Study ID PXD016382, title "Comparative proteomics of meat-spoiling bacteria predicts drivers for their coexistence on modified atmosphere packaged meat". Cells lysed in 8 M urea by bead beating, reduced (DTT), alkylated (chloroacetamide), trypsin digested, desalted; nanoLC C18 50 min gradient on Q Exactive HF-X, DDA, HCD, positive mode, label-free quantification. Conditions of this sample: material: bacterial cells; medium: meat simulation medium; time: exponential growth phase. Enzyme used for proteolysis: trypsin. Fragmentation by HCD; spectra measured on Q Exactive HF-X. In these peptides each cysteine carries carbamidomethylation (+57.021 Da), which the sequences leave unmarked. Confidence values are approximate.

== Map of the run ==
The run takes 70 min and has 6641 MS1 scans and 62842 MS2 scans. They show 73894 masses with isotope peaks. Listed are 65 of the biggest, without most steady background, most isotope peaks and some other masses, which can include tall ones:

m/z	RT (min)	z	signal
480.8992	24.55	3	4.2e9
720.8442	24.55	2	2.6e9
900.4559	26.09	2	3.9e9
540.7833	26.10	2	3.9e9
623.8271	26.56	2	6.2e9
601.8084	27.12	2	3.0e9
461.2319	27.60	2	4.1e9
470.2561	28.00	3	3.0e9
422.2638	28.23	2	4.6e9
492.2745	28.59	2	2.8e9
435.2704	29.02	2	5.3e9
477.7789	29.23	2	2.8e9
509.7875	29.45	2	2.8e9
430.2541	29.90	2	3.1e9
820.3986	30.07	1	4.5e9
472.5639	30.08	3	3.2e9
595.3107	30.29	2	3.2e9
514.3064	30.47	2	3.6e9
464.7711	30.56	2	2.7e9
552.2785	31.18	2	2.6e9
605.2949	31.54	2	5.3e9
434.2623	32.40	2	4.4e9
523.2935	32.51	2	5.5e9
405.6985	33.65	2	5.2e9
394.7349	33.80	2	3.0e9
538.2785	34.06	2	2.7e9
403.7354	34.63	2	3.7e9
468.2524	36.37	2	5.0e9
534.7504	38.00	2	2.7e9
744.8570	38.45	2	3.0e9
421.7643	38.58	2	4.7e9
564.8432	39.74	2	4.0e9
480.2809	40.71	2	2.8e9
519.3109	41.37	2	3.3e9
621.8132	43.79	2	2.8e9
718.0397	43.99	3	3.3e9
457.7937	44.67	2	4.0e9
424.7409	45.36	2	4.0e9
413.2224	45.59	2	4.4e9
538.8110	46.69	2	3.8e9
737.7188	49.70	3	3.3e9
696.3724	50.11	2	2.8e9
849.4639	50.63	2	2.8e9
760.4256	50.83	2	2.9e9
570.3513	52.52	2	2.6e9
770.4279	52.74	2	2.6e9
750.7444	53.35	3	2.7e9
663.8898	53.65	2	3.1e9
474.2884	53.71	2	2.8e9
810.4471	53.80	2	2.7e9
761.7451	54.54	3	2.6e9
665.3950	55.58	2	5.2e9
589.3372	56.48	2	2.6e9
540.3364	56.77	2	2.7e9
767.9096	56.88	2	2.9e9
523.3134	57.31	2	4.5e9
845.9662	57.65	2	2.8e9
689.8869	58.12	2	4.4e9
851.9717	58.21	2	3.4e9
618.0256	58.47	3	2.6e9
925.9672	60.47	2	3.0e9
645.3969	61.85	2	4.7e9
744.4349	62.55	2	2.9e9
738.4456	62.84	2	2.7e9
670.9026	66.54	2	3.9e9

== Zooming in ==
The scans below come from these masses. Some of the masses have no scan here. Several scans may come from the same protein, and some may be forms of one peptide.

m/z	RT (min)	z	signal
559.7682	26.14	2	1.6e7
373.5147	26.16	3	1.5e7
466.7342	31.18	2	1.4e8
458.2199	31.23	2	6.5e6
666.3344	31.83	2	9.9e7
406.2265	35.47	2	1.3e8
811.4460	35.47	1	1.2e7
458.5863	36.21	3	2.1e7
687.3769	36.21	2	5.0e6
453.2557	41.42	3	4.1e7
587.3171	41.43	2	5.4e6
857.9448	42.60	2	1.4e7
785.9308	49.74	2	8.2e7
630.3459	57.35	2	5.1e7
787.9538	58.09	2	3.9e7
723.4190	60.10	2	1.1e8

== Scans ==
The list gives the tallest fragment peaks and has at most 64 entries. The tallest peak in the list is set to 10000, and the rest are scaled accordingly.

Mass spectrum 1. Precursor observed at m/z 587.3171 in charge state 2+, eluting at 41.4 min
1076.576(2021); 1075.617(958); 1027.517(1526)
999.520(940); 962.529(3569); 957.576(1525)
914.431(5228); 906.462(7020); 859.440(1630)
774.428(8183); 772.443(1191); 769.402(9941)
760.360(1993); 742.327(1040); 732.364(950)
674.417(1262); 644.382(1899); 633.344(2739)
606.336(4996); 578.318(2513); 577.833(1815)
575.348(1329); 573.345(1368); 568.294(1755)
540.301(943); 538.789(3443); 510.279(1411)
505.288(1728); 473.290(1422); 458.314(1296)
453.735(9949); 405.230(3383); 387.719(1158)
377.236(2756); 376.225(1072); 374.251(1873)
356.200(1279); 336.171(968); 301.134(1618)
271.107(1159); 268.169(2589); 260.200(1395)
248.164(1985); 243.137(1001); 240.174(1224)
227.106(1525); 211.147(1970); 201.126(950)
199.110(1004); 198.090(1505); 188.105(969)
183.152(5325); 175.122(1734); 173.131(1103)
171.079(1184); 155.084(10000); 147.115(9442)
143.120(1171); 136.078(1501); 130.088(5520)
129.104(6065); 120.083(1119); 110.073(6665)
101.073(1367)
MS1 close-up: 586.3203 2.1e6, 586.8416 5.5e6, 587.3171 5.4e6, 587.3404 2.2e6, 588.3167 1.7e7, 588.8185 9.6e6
First choice: PGIHYTMGGIK 0.99
Source protein: Flavocytochrome c (RAK27_07835, A0AAW9K2B2)
Ions assigned: 110.073 immonium H; 129.104 y1-H2O; 130.088 y1-NH3; 136.078 immonium Y; 147.115 y1; 155.084 b2; 240.174 a3; 260.200 y2; 268.169 b3; 301.134 int. HY; 377.236 a4; 405.230 b4; 453.735 y8++; 505.288 y5; 510.279 y9++; 538.789 y10++; 540.301 a5; 568.294 b5; 606.336 y6; 769.402 y7; 906.462 y8; 914.431 b9; 999.520 a10; 1027.517 b10; 1076.576 y10

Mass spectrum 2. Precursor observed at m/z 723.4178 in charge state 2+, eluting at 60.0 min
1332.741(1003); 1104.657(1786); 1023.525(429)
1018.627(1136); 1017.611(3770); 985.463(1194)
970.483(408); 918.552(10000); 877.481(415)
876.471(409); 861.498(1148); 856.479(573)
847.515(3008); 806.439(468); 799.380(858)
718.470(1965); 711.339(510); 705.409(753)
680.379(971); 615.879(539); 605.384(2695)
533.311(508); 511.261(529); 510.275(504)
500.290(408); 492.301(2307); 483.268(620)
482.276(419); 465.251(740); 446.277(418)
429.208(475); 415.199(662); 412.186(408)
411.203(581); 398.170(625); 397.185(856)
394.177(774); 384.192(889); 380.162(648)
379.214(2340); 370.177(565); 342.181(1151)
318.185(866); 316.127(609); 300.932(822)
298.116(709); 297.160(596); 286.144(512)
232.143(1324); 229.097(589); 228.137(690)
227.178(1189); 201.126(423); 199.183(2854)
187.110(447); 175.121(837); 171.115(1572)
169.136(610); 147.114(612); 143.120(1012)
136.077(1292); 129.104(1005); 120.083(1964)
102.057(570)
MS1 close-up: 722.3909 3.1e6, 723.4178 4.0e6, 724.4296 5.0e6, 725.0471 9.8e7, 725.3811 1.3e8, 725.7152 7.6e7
First choice: IGGNSVAEIIIFGR 0.99
Source protein: Flavocytochrome c (RAK27_07835, A0AAW9K2B2)
Ions assigned: 102.057 immonium E; 120.083 immonium F; 143.120 a2; 171.115 b2; 175.121 y1; 187.110 int. SV; 199.183 int. II-CO; 227.178 int. II; 228.137 b3; 229.097 int. GGN; 232.143 y2; 316.127 int. GGNS; 318.185 int. IFG; 342.181 b4; 379.214 y3; 411.203 b5-H2O; 412.186 b5-NH3; 492.301 y4; 510.275 b6-H2O; 511.261 b6-NH3; 605.384 y5; 711.339 b8-NH3; 718.470 y6; 847.515 y7; 918.552 y8; 1104.657 y10; 1332.741 y13

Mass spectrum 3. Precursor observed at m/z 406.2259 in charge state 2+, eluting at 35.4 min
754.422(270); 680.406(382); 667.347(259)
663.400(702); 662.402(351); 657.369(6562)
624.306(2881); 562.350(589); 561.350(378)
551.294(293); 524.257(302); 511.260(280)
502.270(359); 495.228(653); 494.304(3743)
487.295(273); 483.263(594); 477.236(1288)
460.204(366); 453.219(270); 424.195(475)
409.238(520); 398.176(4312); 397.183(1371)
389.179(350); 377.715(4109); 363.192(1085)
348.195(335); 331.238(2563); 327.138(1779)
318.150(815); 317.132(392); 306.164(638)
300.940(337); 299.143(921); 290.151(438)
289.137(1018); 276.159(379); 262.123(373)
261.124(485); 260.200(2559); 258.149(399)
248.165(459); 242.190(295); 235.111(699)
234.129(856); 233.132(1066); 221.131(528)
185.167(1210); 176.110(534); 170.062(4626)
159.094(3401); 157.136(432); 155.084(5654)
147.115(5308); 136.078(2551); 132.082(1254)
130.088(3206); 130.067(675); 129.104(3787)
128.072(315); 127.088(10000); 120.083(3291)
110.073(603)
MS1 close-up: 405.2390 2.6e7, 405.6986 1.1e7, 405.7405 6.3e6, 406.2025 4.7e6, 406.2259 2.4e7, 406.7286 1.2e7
First choice: GPYYAIK 0.99
Source protein: Flavocytochrome c (RAK27_07835, A0AAW9K2B2)
Ions assigned: 127.088 a2; 129.104 y1-H2O; 130.088 y1-NH3; 136.078 immonium Y; 147.115 y1; 155.084 b2; 235.111 int. YA; 242.190 y2-H2O; 260.200 y2; 290.151 a3; 299.143 int. YY-CO; 318.150 b3; 327.138 int. YY; 331.238 y3; 348.195 int. YAI; 377.715 y6++; 398.176 int. YYA; 424.195 int. PYY; 494.304 y4; 495.228 int. PYYA; 511.260 int. YYAI; 657.369 y5; 754.422 y6

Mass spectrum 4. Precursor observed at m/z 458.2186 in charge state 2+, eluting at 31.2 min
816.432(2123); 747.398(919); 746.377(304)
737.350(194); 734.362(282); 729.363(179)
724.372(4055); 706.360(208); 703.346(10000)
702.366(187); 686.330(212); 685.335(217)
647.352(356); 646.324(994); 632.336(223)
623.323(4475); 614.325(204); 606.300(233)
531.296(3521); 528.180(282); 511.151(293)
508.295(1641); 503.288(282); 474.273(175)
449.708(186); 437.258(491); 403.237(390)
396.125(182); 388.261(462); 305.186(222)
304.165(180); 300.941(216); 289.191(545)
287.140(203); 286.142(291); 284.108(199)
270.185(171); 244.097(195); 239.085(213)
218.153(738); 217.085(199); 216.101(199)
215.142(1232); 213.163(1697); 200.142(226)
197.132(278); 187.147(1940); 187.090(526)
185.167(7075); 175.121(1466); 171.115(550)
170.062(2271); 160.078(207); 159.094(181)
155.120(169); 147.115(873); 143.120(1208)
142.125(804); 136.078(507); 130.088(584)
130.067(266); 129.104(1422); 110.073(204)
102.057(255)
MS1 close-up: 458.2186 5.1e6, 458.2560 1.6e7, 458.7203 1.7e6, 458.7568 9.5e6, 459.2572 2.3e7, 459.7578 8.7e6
First choice: WN[Ammonia-loss]EDVAAK 0.40; or anything else 0.60
Source protein: Flavocytochrome c (RAK27_07835, A0AAW9K2B2), if the peptide is right
Ions assigned: 102.057 immonium E; 129.104 y1-H2O; 130.088 y1-NH3; 147.115 y1; 159.094 immonium W; 200.142 y2-H2O; 218.153 y2; 284.108 b2; 289.191 y3; 388.261 y4; 396.125 b3-NH3; 449.708 parent-NH3++; 503.288 y5; 511.151 b4-NH3; 528.180 b4; 614.325 y6-H2O; 632.336 y6

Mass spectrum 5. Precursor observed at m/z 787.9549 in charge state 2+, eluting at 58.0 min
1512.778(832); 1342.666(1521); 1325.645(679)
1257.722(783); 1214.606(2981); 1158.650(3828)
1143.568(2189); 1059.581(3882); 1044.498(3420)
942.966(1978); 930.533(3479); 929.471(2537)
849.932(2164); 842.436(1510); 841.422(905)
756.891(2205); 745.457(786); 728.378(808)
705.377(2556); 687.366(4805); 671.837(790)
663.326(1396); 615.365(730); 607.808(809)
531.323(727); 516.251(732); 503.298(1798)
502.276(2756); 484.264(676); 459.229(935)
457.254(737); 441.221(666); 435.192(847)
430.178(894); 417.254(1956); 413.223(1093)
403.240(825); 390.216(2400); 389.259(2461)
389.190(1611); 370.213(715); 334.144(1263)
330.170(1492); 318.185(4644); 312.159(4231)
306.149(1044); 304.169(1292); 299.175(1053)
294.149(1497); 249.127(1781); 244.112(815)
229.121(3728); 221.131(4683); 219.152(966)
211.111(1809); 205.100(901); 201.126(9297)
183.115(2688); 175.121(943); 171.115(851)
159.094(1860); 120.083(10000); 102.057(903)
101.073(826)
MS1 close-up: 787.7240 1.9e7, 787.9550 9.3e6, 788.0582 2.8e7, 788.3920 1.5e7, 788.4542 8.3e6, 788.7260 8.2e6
First choice: LGFVVEGQTLAELAK 0.99
Source protein: Flavocytochrome c (RAK27_07835, A0AAW9K2B2)
Ions assigned: 101.073 immonium Q; 102.057 immonium E; 120.083 immonium F; 171.115 b2; 201.126 y2-NH3; 304.169 int. GFV; 318.185 b3; 389.259 a4; 403.240 int. GFVV; 417.254 b4; 457.254 y9-NH3++; 531.323 y5; 745.457 y7; 930.533 y9; 1059.581 y10; 1158.650 y11; 1257.722 y12

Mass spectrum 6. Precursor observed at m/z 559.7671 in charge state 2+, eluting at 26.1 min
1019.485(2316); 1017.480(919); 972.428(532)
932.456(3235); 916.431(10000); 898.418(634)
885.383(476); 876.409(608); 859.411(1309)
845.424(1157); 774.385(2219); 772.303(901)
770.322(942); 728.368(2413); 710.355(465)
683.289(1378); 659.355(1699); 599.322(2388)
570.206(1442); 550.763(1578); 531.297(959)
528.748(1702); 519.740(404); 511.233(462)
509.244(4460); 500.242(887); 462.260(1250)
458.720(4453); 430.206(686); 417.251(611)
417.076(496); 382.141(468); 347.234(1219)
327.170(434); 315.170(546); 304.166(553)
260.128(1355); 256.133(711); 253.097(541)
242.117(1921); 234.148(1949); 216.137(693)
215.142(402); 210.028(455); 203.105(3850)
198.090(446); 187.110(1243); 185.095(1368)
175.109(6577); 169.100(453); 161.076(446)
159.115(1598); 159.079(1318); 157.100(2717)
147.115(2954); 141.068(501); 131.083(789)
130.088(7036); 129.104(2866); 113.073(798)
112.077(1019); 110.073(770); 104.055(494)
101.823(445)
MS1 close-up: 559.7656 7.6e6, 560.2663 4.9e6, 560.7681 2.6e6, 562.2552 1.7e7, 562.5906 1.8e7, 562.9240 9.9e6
First choice: TTGMEHDLSK 0.99
Source protein: Flavocytochrome c (RAK27_07835, A0AAW9K2B2)
Ions assigned: 104.055 immonium M; 110.073 immonium H; 129.104 y1-H2O; 130.088 y1-NH3; 131.083 int. TG-CO; 141.068 int. TG-H2O; 147.115 y1; 159.079 int. TG; 175.109 a2; 185.095 b2-H2O; 203.105 b2; 216.137 y2-H2O; 234.148 y2; 242.117 b3-H2O; 253.097 int. HD; 260.128 b3; 347.234 y3; 382.141 int. EHD; 430.206 y7++; 458.720 y8++; 462.260 y4; 500.242 y9-H2O++; 509.244 y9++; 550.763 parent-H2O++; 599.322 y5; 710.355 y6-H2O; 728.368 y6; 772.303 b7; 859.411 y7; 885.383 b8; 898.418 y8-H2O; 916.431 y8; 972.428 b9; 1017.480 y9

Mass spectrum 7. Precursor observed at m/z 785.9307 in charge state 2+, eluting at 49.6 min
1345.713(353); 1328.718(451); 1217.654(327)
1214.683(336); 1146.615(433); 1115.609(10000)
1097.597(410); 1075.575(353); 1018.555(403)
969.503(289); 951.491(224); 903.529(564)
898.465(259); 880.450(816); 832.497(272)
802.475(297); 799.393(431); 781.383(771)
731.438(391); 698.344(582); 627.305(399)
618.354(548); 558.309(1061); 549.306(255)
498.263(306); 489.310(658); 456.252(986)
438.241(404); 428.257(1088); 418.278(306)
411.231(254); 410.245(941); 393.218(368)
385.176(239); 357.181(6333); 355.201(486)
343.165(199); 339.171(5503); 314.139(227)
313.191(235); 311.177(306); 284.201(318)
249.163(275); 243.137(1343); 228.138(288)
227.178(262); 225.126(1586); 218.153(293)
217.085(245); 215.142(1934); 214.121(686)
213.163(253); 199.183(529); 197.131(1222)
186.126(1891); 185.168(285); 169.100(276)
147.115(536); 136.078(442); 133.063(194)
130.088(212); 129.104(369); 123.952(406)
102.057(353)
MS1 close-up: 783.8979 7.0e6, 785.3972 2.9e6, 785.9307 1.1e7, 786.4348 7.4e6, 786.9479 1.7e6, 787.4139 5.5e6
First choice: EINVPDTALEATVAK 0.99
Source protein: Flavocytochrome c (RAK27_07835, A0AAW9K2B2)
Ions assigned: 102.057 a1; 129.104 y1-H2O; 130.088 y1-NH3; 147.115 y1; 186.126 int. NV-CO; 197.131 int. VP; 214.121 int. NV; 215.142 a2; 217.085 int. DT; 218.153 y2; 225.126 b2-H2O; 228.138 int. IN; 243.137 b2; 311.177 int. NVP; 314.139 int. PDT; 339.171 b3-H2O; 357.181 b3; 385.176 int. PDTA; 428.257 a4; 438.241 b4-H2O; 456.252 b4; 489.310 y5; 498.263 int. PDTAL; 549.306 y11-H2O++; 558.309 y11++; 618.354 y6; 627.305 int. PDTALE; 731.438 y7; 802.475 y8; 903.529 y9; 1018.555 y10; 1097.597 y11-H2O; 1115.609 y11; 1214.683 y12; 1328.718 y13
Probably co-isolated: ILGAAADQGATLTEIK, charge 2, m/z 786.44; its peaks: 227.178 b2; 284.201 b3; 1075.575 y10; 1146.615 y11; 1217.654 y12; 1345.713 y14

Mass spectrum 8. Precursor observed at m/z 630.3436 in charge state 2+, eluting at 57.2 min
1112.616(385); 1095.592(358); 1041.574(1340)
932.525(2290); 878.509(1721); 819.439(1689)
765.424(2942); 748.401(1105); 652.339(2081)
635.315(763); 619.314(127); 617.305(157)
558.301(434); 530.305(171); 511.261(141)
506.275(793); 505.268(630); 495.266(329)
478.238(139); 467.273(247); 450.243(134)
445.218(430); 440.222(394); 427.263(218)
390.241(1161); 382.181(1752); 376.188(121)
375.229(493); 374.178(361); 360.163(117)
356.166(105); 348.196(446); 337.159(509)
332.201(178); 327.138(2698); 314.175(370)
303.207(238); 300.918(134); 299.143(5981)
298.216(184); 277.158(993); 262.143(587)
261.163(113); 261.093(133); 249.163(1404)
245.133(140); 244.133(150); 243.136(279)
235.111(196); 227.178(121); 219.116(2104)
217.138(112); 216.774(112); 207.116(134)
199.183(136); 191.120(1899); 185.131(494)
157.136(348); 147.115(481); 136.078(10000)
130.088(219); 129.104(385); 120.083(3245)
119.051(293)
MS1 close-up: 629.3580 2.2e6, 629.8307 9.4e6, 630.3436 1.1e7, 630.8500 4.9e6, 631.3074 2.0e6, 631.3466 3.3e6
First choice: FAYLIFDSGVK 0.99
Source protein: Flavocytochrome c (RAK27_07835, A0AAW9K2B2)
Ions assigned: 120.083 immonium F; 129.104 y1-H2O; 130.088 y1-NH3; 136.078 immonium Y; 147.115 y1; 191.120 a2; 199.183 int. LI-CO; 207.116 int. AY-CO; 219.116 b2; 227.178 int. LI; 235.111 int. AY; 244.133 y5-H2O++; 249.163 int. YL-CO; 261.163 int. IF; 277.158 int. YL; 303.207 y3; 348.196 int. AYL; 382.181 b3; 390.241 y4; 467.273 a4; 495.266 b4; 505.268 y5; 635.315 y6-NH3; 652.339 y6; 748.401 y7-NH3; 765.424 y7; 878.509 y8; 1041.574 y9; 1095.592 y10-NH3; 1112.616 y10
Probably co-isolated: YYLAIEMLDK, charge 2, m/z 629.83; its peaks: 262.143 y2; 327.138 b2; 375.229 y3; 440.222 b3; 506.275 y4; 511.261 b4; 819.439 y7; 932.525 y8

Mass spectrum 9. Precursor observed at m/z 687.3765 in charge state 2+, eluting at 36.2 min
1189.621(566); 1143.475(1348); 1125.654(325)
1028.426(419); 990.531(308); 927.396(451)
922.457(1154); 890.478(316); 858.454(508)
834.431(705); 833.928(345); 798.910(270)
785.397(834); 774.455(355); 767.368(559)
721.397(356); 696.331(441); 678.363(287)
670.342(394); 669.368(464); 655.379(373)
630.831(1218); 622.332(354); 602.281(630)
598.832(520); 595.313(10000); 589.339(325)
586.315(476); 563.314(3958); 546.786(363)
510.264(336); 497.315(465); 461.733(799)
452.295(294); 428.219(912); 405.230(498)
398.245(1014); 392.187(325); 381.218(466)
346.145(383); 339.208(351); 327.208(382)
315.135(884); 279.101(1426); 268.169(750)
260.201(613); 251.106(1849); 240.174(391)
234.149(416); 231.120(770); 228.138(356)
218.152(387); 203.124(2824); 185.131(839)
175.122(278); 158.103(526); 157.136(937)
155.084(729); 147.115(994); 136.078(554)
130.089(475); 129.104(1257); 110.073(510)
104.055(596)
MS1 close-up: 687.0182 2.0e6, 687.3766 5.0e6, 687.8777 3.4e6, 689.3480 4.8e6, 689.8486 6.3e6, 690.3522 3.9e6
First choice: IAPGIHYTM[Oxidation]GGIK 0.99
Source protein: Flavocytochrome c (RAK27_07835, A0AAW9K2B2)
Ions assigned: 104.055 immonium M; 110.073 immonium H; 129.104 y1-H2O; 130.089 y1-NH3; 136.078 immonium Y; 147.115 y1; 155.084 int. PG; 157.136 a2; 185.131 b2; 228.138 int. GGI; 260.201 y2; 268.169 int. PGI; 339.208 b4; 405.230 int. PGIH; 452.295 b5; 461.733 y8++; 546.786 y10++; 563.314 y11-CH4SO++; 595.313 y11++; 598.832 y12-CH4SO++; 622.332 y6; 630.831 y12++; 655.379 parent-CH4SO++; 678.363 parent-H2O++; 721.397 y7-CH4SO; 785.397 y7; 858.454 y8-CH4SO; 922.457 y8; 1189.621 y11

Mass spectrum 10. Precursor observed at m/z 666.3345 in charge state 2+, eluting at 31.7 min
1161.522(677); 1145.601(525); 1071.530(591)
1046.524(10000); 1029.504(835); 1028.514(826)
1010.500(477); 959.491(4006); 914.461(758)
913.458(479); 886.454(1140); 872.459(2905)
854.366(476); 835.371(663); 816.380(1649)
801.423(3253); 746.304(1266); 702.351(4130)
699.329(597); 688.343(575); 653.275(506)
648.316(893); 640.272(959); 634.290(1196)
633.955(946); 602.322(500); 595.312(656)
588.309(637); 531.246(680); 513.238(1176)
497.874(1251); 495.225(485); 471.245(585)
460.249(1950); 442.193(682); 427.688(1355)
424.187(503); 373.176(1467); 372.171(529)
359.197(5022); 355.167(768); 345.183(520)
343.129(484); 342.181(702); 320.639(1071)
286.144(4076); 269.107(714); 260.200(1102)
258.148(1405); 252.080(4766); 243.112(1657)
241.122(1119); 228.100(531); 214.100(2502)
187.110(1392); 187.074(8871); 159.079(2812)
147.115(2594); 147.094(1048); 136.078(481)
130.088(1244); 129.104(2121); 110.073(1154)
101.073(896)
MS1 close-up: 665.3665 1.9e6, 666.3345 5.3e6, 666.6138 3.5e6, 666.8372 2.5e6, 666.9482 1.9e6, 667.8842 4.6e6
First choice: DAVSSAVNQTPDK 0.99
Source protein: Flavocytochrome c (RAK27_07835, A0AAW9K2B2)
Ions assigned: 101.073 immonium Q; 129.104 y1-H2O; 130.088 y1-NH3; 147.115 y1; 159.079 a2; 187.074 b2; 187.110 int. VS; 243.112 int. NQ; 258.148 a3; 286.144 b3; 342.181 int. VNQ; 345.183 a4; 355.167 b4-H2O; 359.197 y3; 373.176 b4; 460.249 y4; 471.245 y9-H2O++; 513.238 b6-H2O; 531.246 b6; 588.309 y5; 702.351 y6; 801.423 y7; 872.459 y8; 959.491 y9; 1028.514 y10-H2O; 1029.504 y10-NH3; 1046.524 y10; 1145.601 y11

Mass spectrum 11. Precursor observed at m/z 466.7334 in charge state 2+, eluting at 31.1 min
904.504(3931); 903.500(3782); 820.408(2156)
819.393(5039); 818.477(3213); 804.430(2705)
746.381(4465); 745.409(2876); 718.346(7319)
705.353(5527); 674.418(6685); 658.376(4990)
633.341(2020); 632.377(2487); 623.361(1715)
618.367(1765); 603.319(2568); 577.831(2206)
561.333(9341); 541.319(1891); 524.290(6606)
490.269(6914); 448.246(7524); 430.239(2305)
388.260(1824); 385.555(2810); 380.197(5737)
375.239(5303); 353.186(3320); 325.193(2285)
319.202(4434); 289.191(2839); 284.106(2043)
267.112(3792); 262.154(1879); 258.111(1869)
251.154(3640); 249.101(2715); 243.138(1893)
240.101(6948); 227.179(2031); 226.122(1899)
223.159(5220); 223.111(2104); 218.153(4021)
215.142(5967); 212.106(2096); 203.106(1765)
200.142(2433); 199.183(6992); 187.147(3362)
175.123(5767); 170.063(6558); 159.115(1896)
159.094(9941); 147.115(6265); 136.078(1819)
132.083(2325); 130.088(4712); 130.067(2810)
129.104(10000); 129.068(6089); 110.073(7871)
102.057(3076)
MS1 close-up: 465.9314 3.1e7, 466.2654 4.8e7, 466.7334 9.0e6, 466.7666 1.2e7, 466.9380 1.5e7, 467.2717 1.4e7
First choice: WNEDVAAK 0.90
Source protein: Flavocytochrome c (RAK27_07835, A0AAW9K2B2)
Ions assigned: 102.057 immonium E; 129.104 y1-H2O; 130.088 y1-NH3; 147.115 y1; 159.094 immonium W; 200.142 y2-H2O; 218.153 y2; 284.106 b2-NH3; 289.191 y3; 388.260 y4; 746.381 y7

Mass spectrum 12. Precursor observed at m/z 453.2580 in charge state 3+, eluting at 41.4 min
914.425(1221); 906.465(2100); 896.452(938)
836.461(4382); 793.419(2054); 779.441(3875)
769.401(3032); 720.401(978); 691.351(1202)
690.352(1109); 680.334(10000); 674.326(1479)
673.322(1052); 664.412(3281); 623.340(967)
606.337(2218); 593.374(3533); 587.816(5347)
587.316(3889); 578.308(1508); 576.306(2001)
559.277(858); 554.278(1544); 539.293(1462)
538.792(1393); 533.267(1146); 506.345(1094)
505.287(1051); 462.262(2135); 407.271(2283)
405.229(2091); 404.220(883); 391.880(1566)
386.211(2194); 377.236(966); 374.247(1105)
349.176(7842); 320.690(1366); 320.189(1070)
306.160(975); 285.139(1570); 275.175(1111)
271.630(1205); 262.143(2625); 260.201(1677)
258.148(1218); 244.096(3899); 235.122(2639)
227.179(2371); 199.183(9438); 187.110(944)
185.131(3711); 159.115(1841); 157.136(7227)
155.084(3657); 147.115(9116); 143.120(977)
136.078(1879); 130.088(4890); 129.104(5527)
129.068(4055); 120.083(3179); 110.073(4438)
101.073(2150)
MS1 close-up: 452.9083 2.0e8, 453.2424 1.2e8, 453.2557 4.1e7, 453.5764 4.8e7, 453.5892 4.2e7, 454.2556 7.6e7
Compared with scan 9, this peptide measures about 15.99 Da lighter. Shared peaks include that scan's b2, y1 and y2. Shifted by that mass, divided by the ion's charge: that scan's y6 to 606.337, y7 to 769.401, y8 to 906.465, y10++ to 538.792, y11++ to 587.316.
First choice: IAPGIHYTMGGIK 0.90
Source protein: Flavocytochrome c (RAK27_07835, A0AAW9K2B2)
Ions assigned: 110.073 immonium H; 129.104 y1-H2O; 130.088 y1-NH3; 136.078 immonium Y; 147.115 y1; 157.136 a2; 159.115 y3++; 185.131 b2; 260.201 y2; 374.247 y4; 391.880 y11+++; 405.229 int. PGIH; 505.287 y5; 538.792 y10++; 539.293 y10++ iso1; 578.308 y11-H2O++; 587.316 y11++; 587.816 y11++ iso1; 606.337 y6; 769.401 y7; 906.465 y8

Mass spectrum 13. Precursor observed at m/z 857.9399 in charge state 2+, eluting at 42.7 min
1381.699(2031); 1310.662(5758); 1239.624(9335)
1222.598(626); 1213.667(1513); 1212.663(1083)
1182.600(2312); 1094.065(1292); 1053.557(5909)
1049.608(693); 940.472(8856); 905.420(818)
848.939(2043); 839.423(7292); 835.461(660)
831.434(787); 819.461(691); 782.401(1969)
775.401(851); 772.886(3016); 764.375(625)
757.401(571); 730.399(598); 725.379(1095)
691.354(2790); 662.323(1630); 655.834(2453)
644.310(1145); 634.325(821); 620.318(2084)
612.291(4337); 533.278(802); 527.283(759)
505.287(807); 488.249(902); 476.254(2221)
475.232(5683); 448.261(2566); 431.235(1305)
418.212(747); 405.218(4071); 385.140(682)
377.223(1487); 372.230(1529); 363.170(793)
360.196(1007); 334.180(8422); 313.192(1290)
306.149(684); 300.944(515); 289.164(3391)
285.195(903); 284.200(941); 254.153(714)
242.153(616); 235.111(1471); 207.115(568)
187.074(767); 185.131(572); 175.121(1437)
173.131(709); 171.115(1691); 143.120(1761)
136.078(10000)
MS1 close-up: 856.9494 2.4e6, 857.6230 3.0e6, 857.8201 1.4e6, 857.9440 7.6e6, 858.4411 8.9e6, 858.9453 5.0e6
First choice: GLYAAGELTGGLHGENR 0.99
Source protein: Flavocytochrome c (RAK27_07835, A0AAW9K2B2)
Ions assigned: 136.078 immonium Y; 143.120 a2; 171.115 b2; 175.121 y1; 187.074 int. GE; 207.115 int. YA-CO; 235.111 int. YA; 289.164 y2; 306.149 int. YAA; 334.180 b3; 363.170 int. YAAG; 377.223 a4; 405.218 b4; 418.212 y3; 448.261 a5; 475.232 y4; 476.254 b5; 505.287 a6; 527.283 y10++; 533.278 b6; 612.291 y5; 620.318 y12++; 634.325 a7; 644.310 b7-H2O; 655.834 y13++; 662.323 b7; 691.354 y14++; 725.379 y6; 757.401 b8-H2O; 772.886 y15++; 775.401 b8; 782.401 y7; 839.423 y8; 848.939 parent-H2O++; 940.472 y9; 1053.557 y10; 1182.600 y11; 1222.598 y12-NH3; 1239.624 y12; 1310.662 y13; 1381.699 y14

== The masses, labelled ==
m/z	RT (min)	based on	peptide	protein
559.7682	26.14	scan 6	TTGMEHDLSK	Flavocytochrome c (A0AAW9K2B2)
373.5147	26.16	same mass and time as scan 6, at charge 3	TTGMEHDLSK	Flavocytochrome c (A0AAW9K2B2)
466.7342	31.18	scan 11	WNEDVAAK	Flavocytochrome c (A0AAW9K2B2)
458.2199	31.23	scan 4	WN[Ammonia-loss]EDVAAK (only a guess)	Flavocytochrome c (A0AAW9K2B2), if the peptide is right
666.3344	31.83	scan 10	DAVSSAVNQTPDK	Flavocytochrome c (A0AAW9K2B2)
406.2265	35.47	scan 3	GPYYAIK	Flavocytochrome c (A0AAW9K2B2)
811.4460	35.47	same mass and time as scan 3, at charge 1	GPYYAIK	Flavocytochrome c (A0AAW9K2B2)
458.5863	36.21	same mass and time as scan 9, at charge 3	IAPGIHYTM[Oxidation]GGIK	Flavocytochrome c (A0AAW9K2B2)
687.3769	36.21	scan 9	IAPGIHYTM[Oxidation]GGIK	Flavocytochrome c (A0AAW9K2B2)
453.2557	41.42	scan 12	IAPGIHYTMGGIK	Flavocytochrome c (A0AAW9K2B2)
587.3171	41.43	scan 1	PGIHYTMGGIK	Flavocytochrome c (A0AAW9K2B2)
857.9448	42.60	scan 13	GLYAAGELTGGLHGENR	Flavocytochrome c (A0AAW9K2B2)
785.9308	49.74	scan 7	EINVPDTALEATVAK	Flavocytochrome c (A0AAW9K2B2)
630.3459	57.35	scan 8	FAYLIFDSGVK	Flavocytochrome c (A0AAW9K2B2)
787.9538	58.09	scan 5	LGFVVEGQTLAELAK	Flavocytochrome c (A0AAW9K2B2)
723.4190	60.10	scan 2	IGGNSVAEIIIFGR	Flavocytochrome c (A0AAW9K2B2)

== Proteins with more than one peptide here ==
- Scans 1, 2, 3, 5, 6, 7, 8, 9, 10, 11, 12 and 13: 11 peptides of Flavocytochrome c (RAK27_07835, A0AAW9K2B2). These scans cover residues 340-363, 375-412, 420-449 and 466-496 of its 510 residues. Scan 4 may belong here too.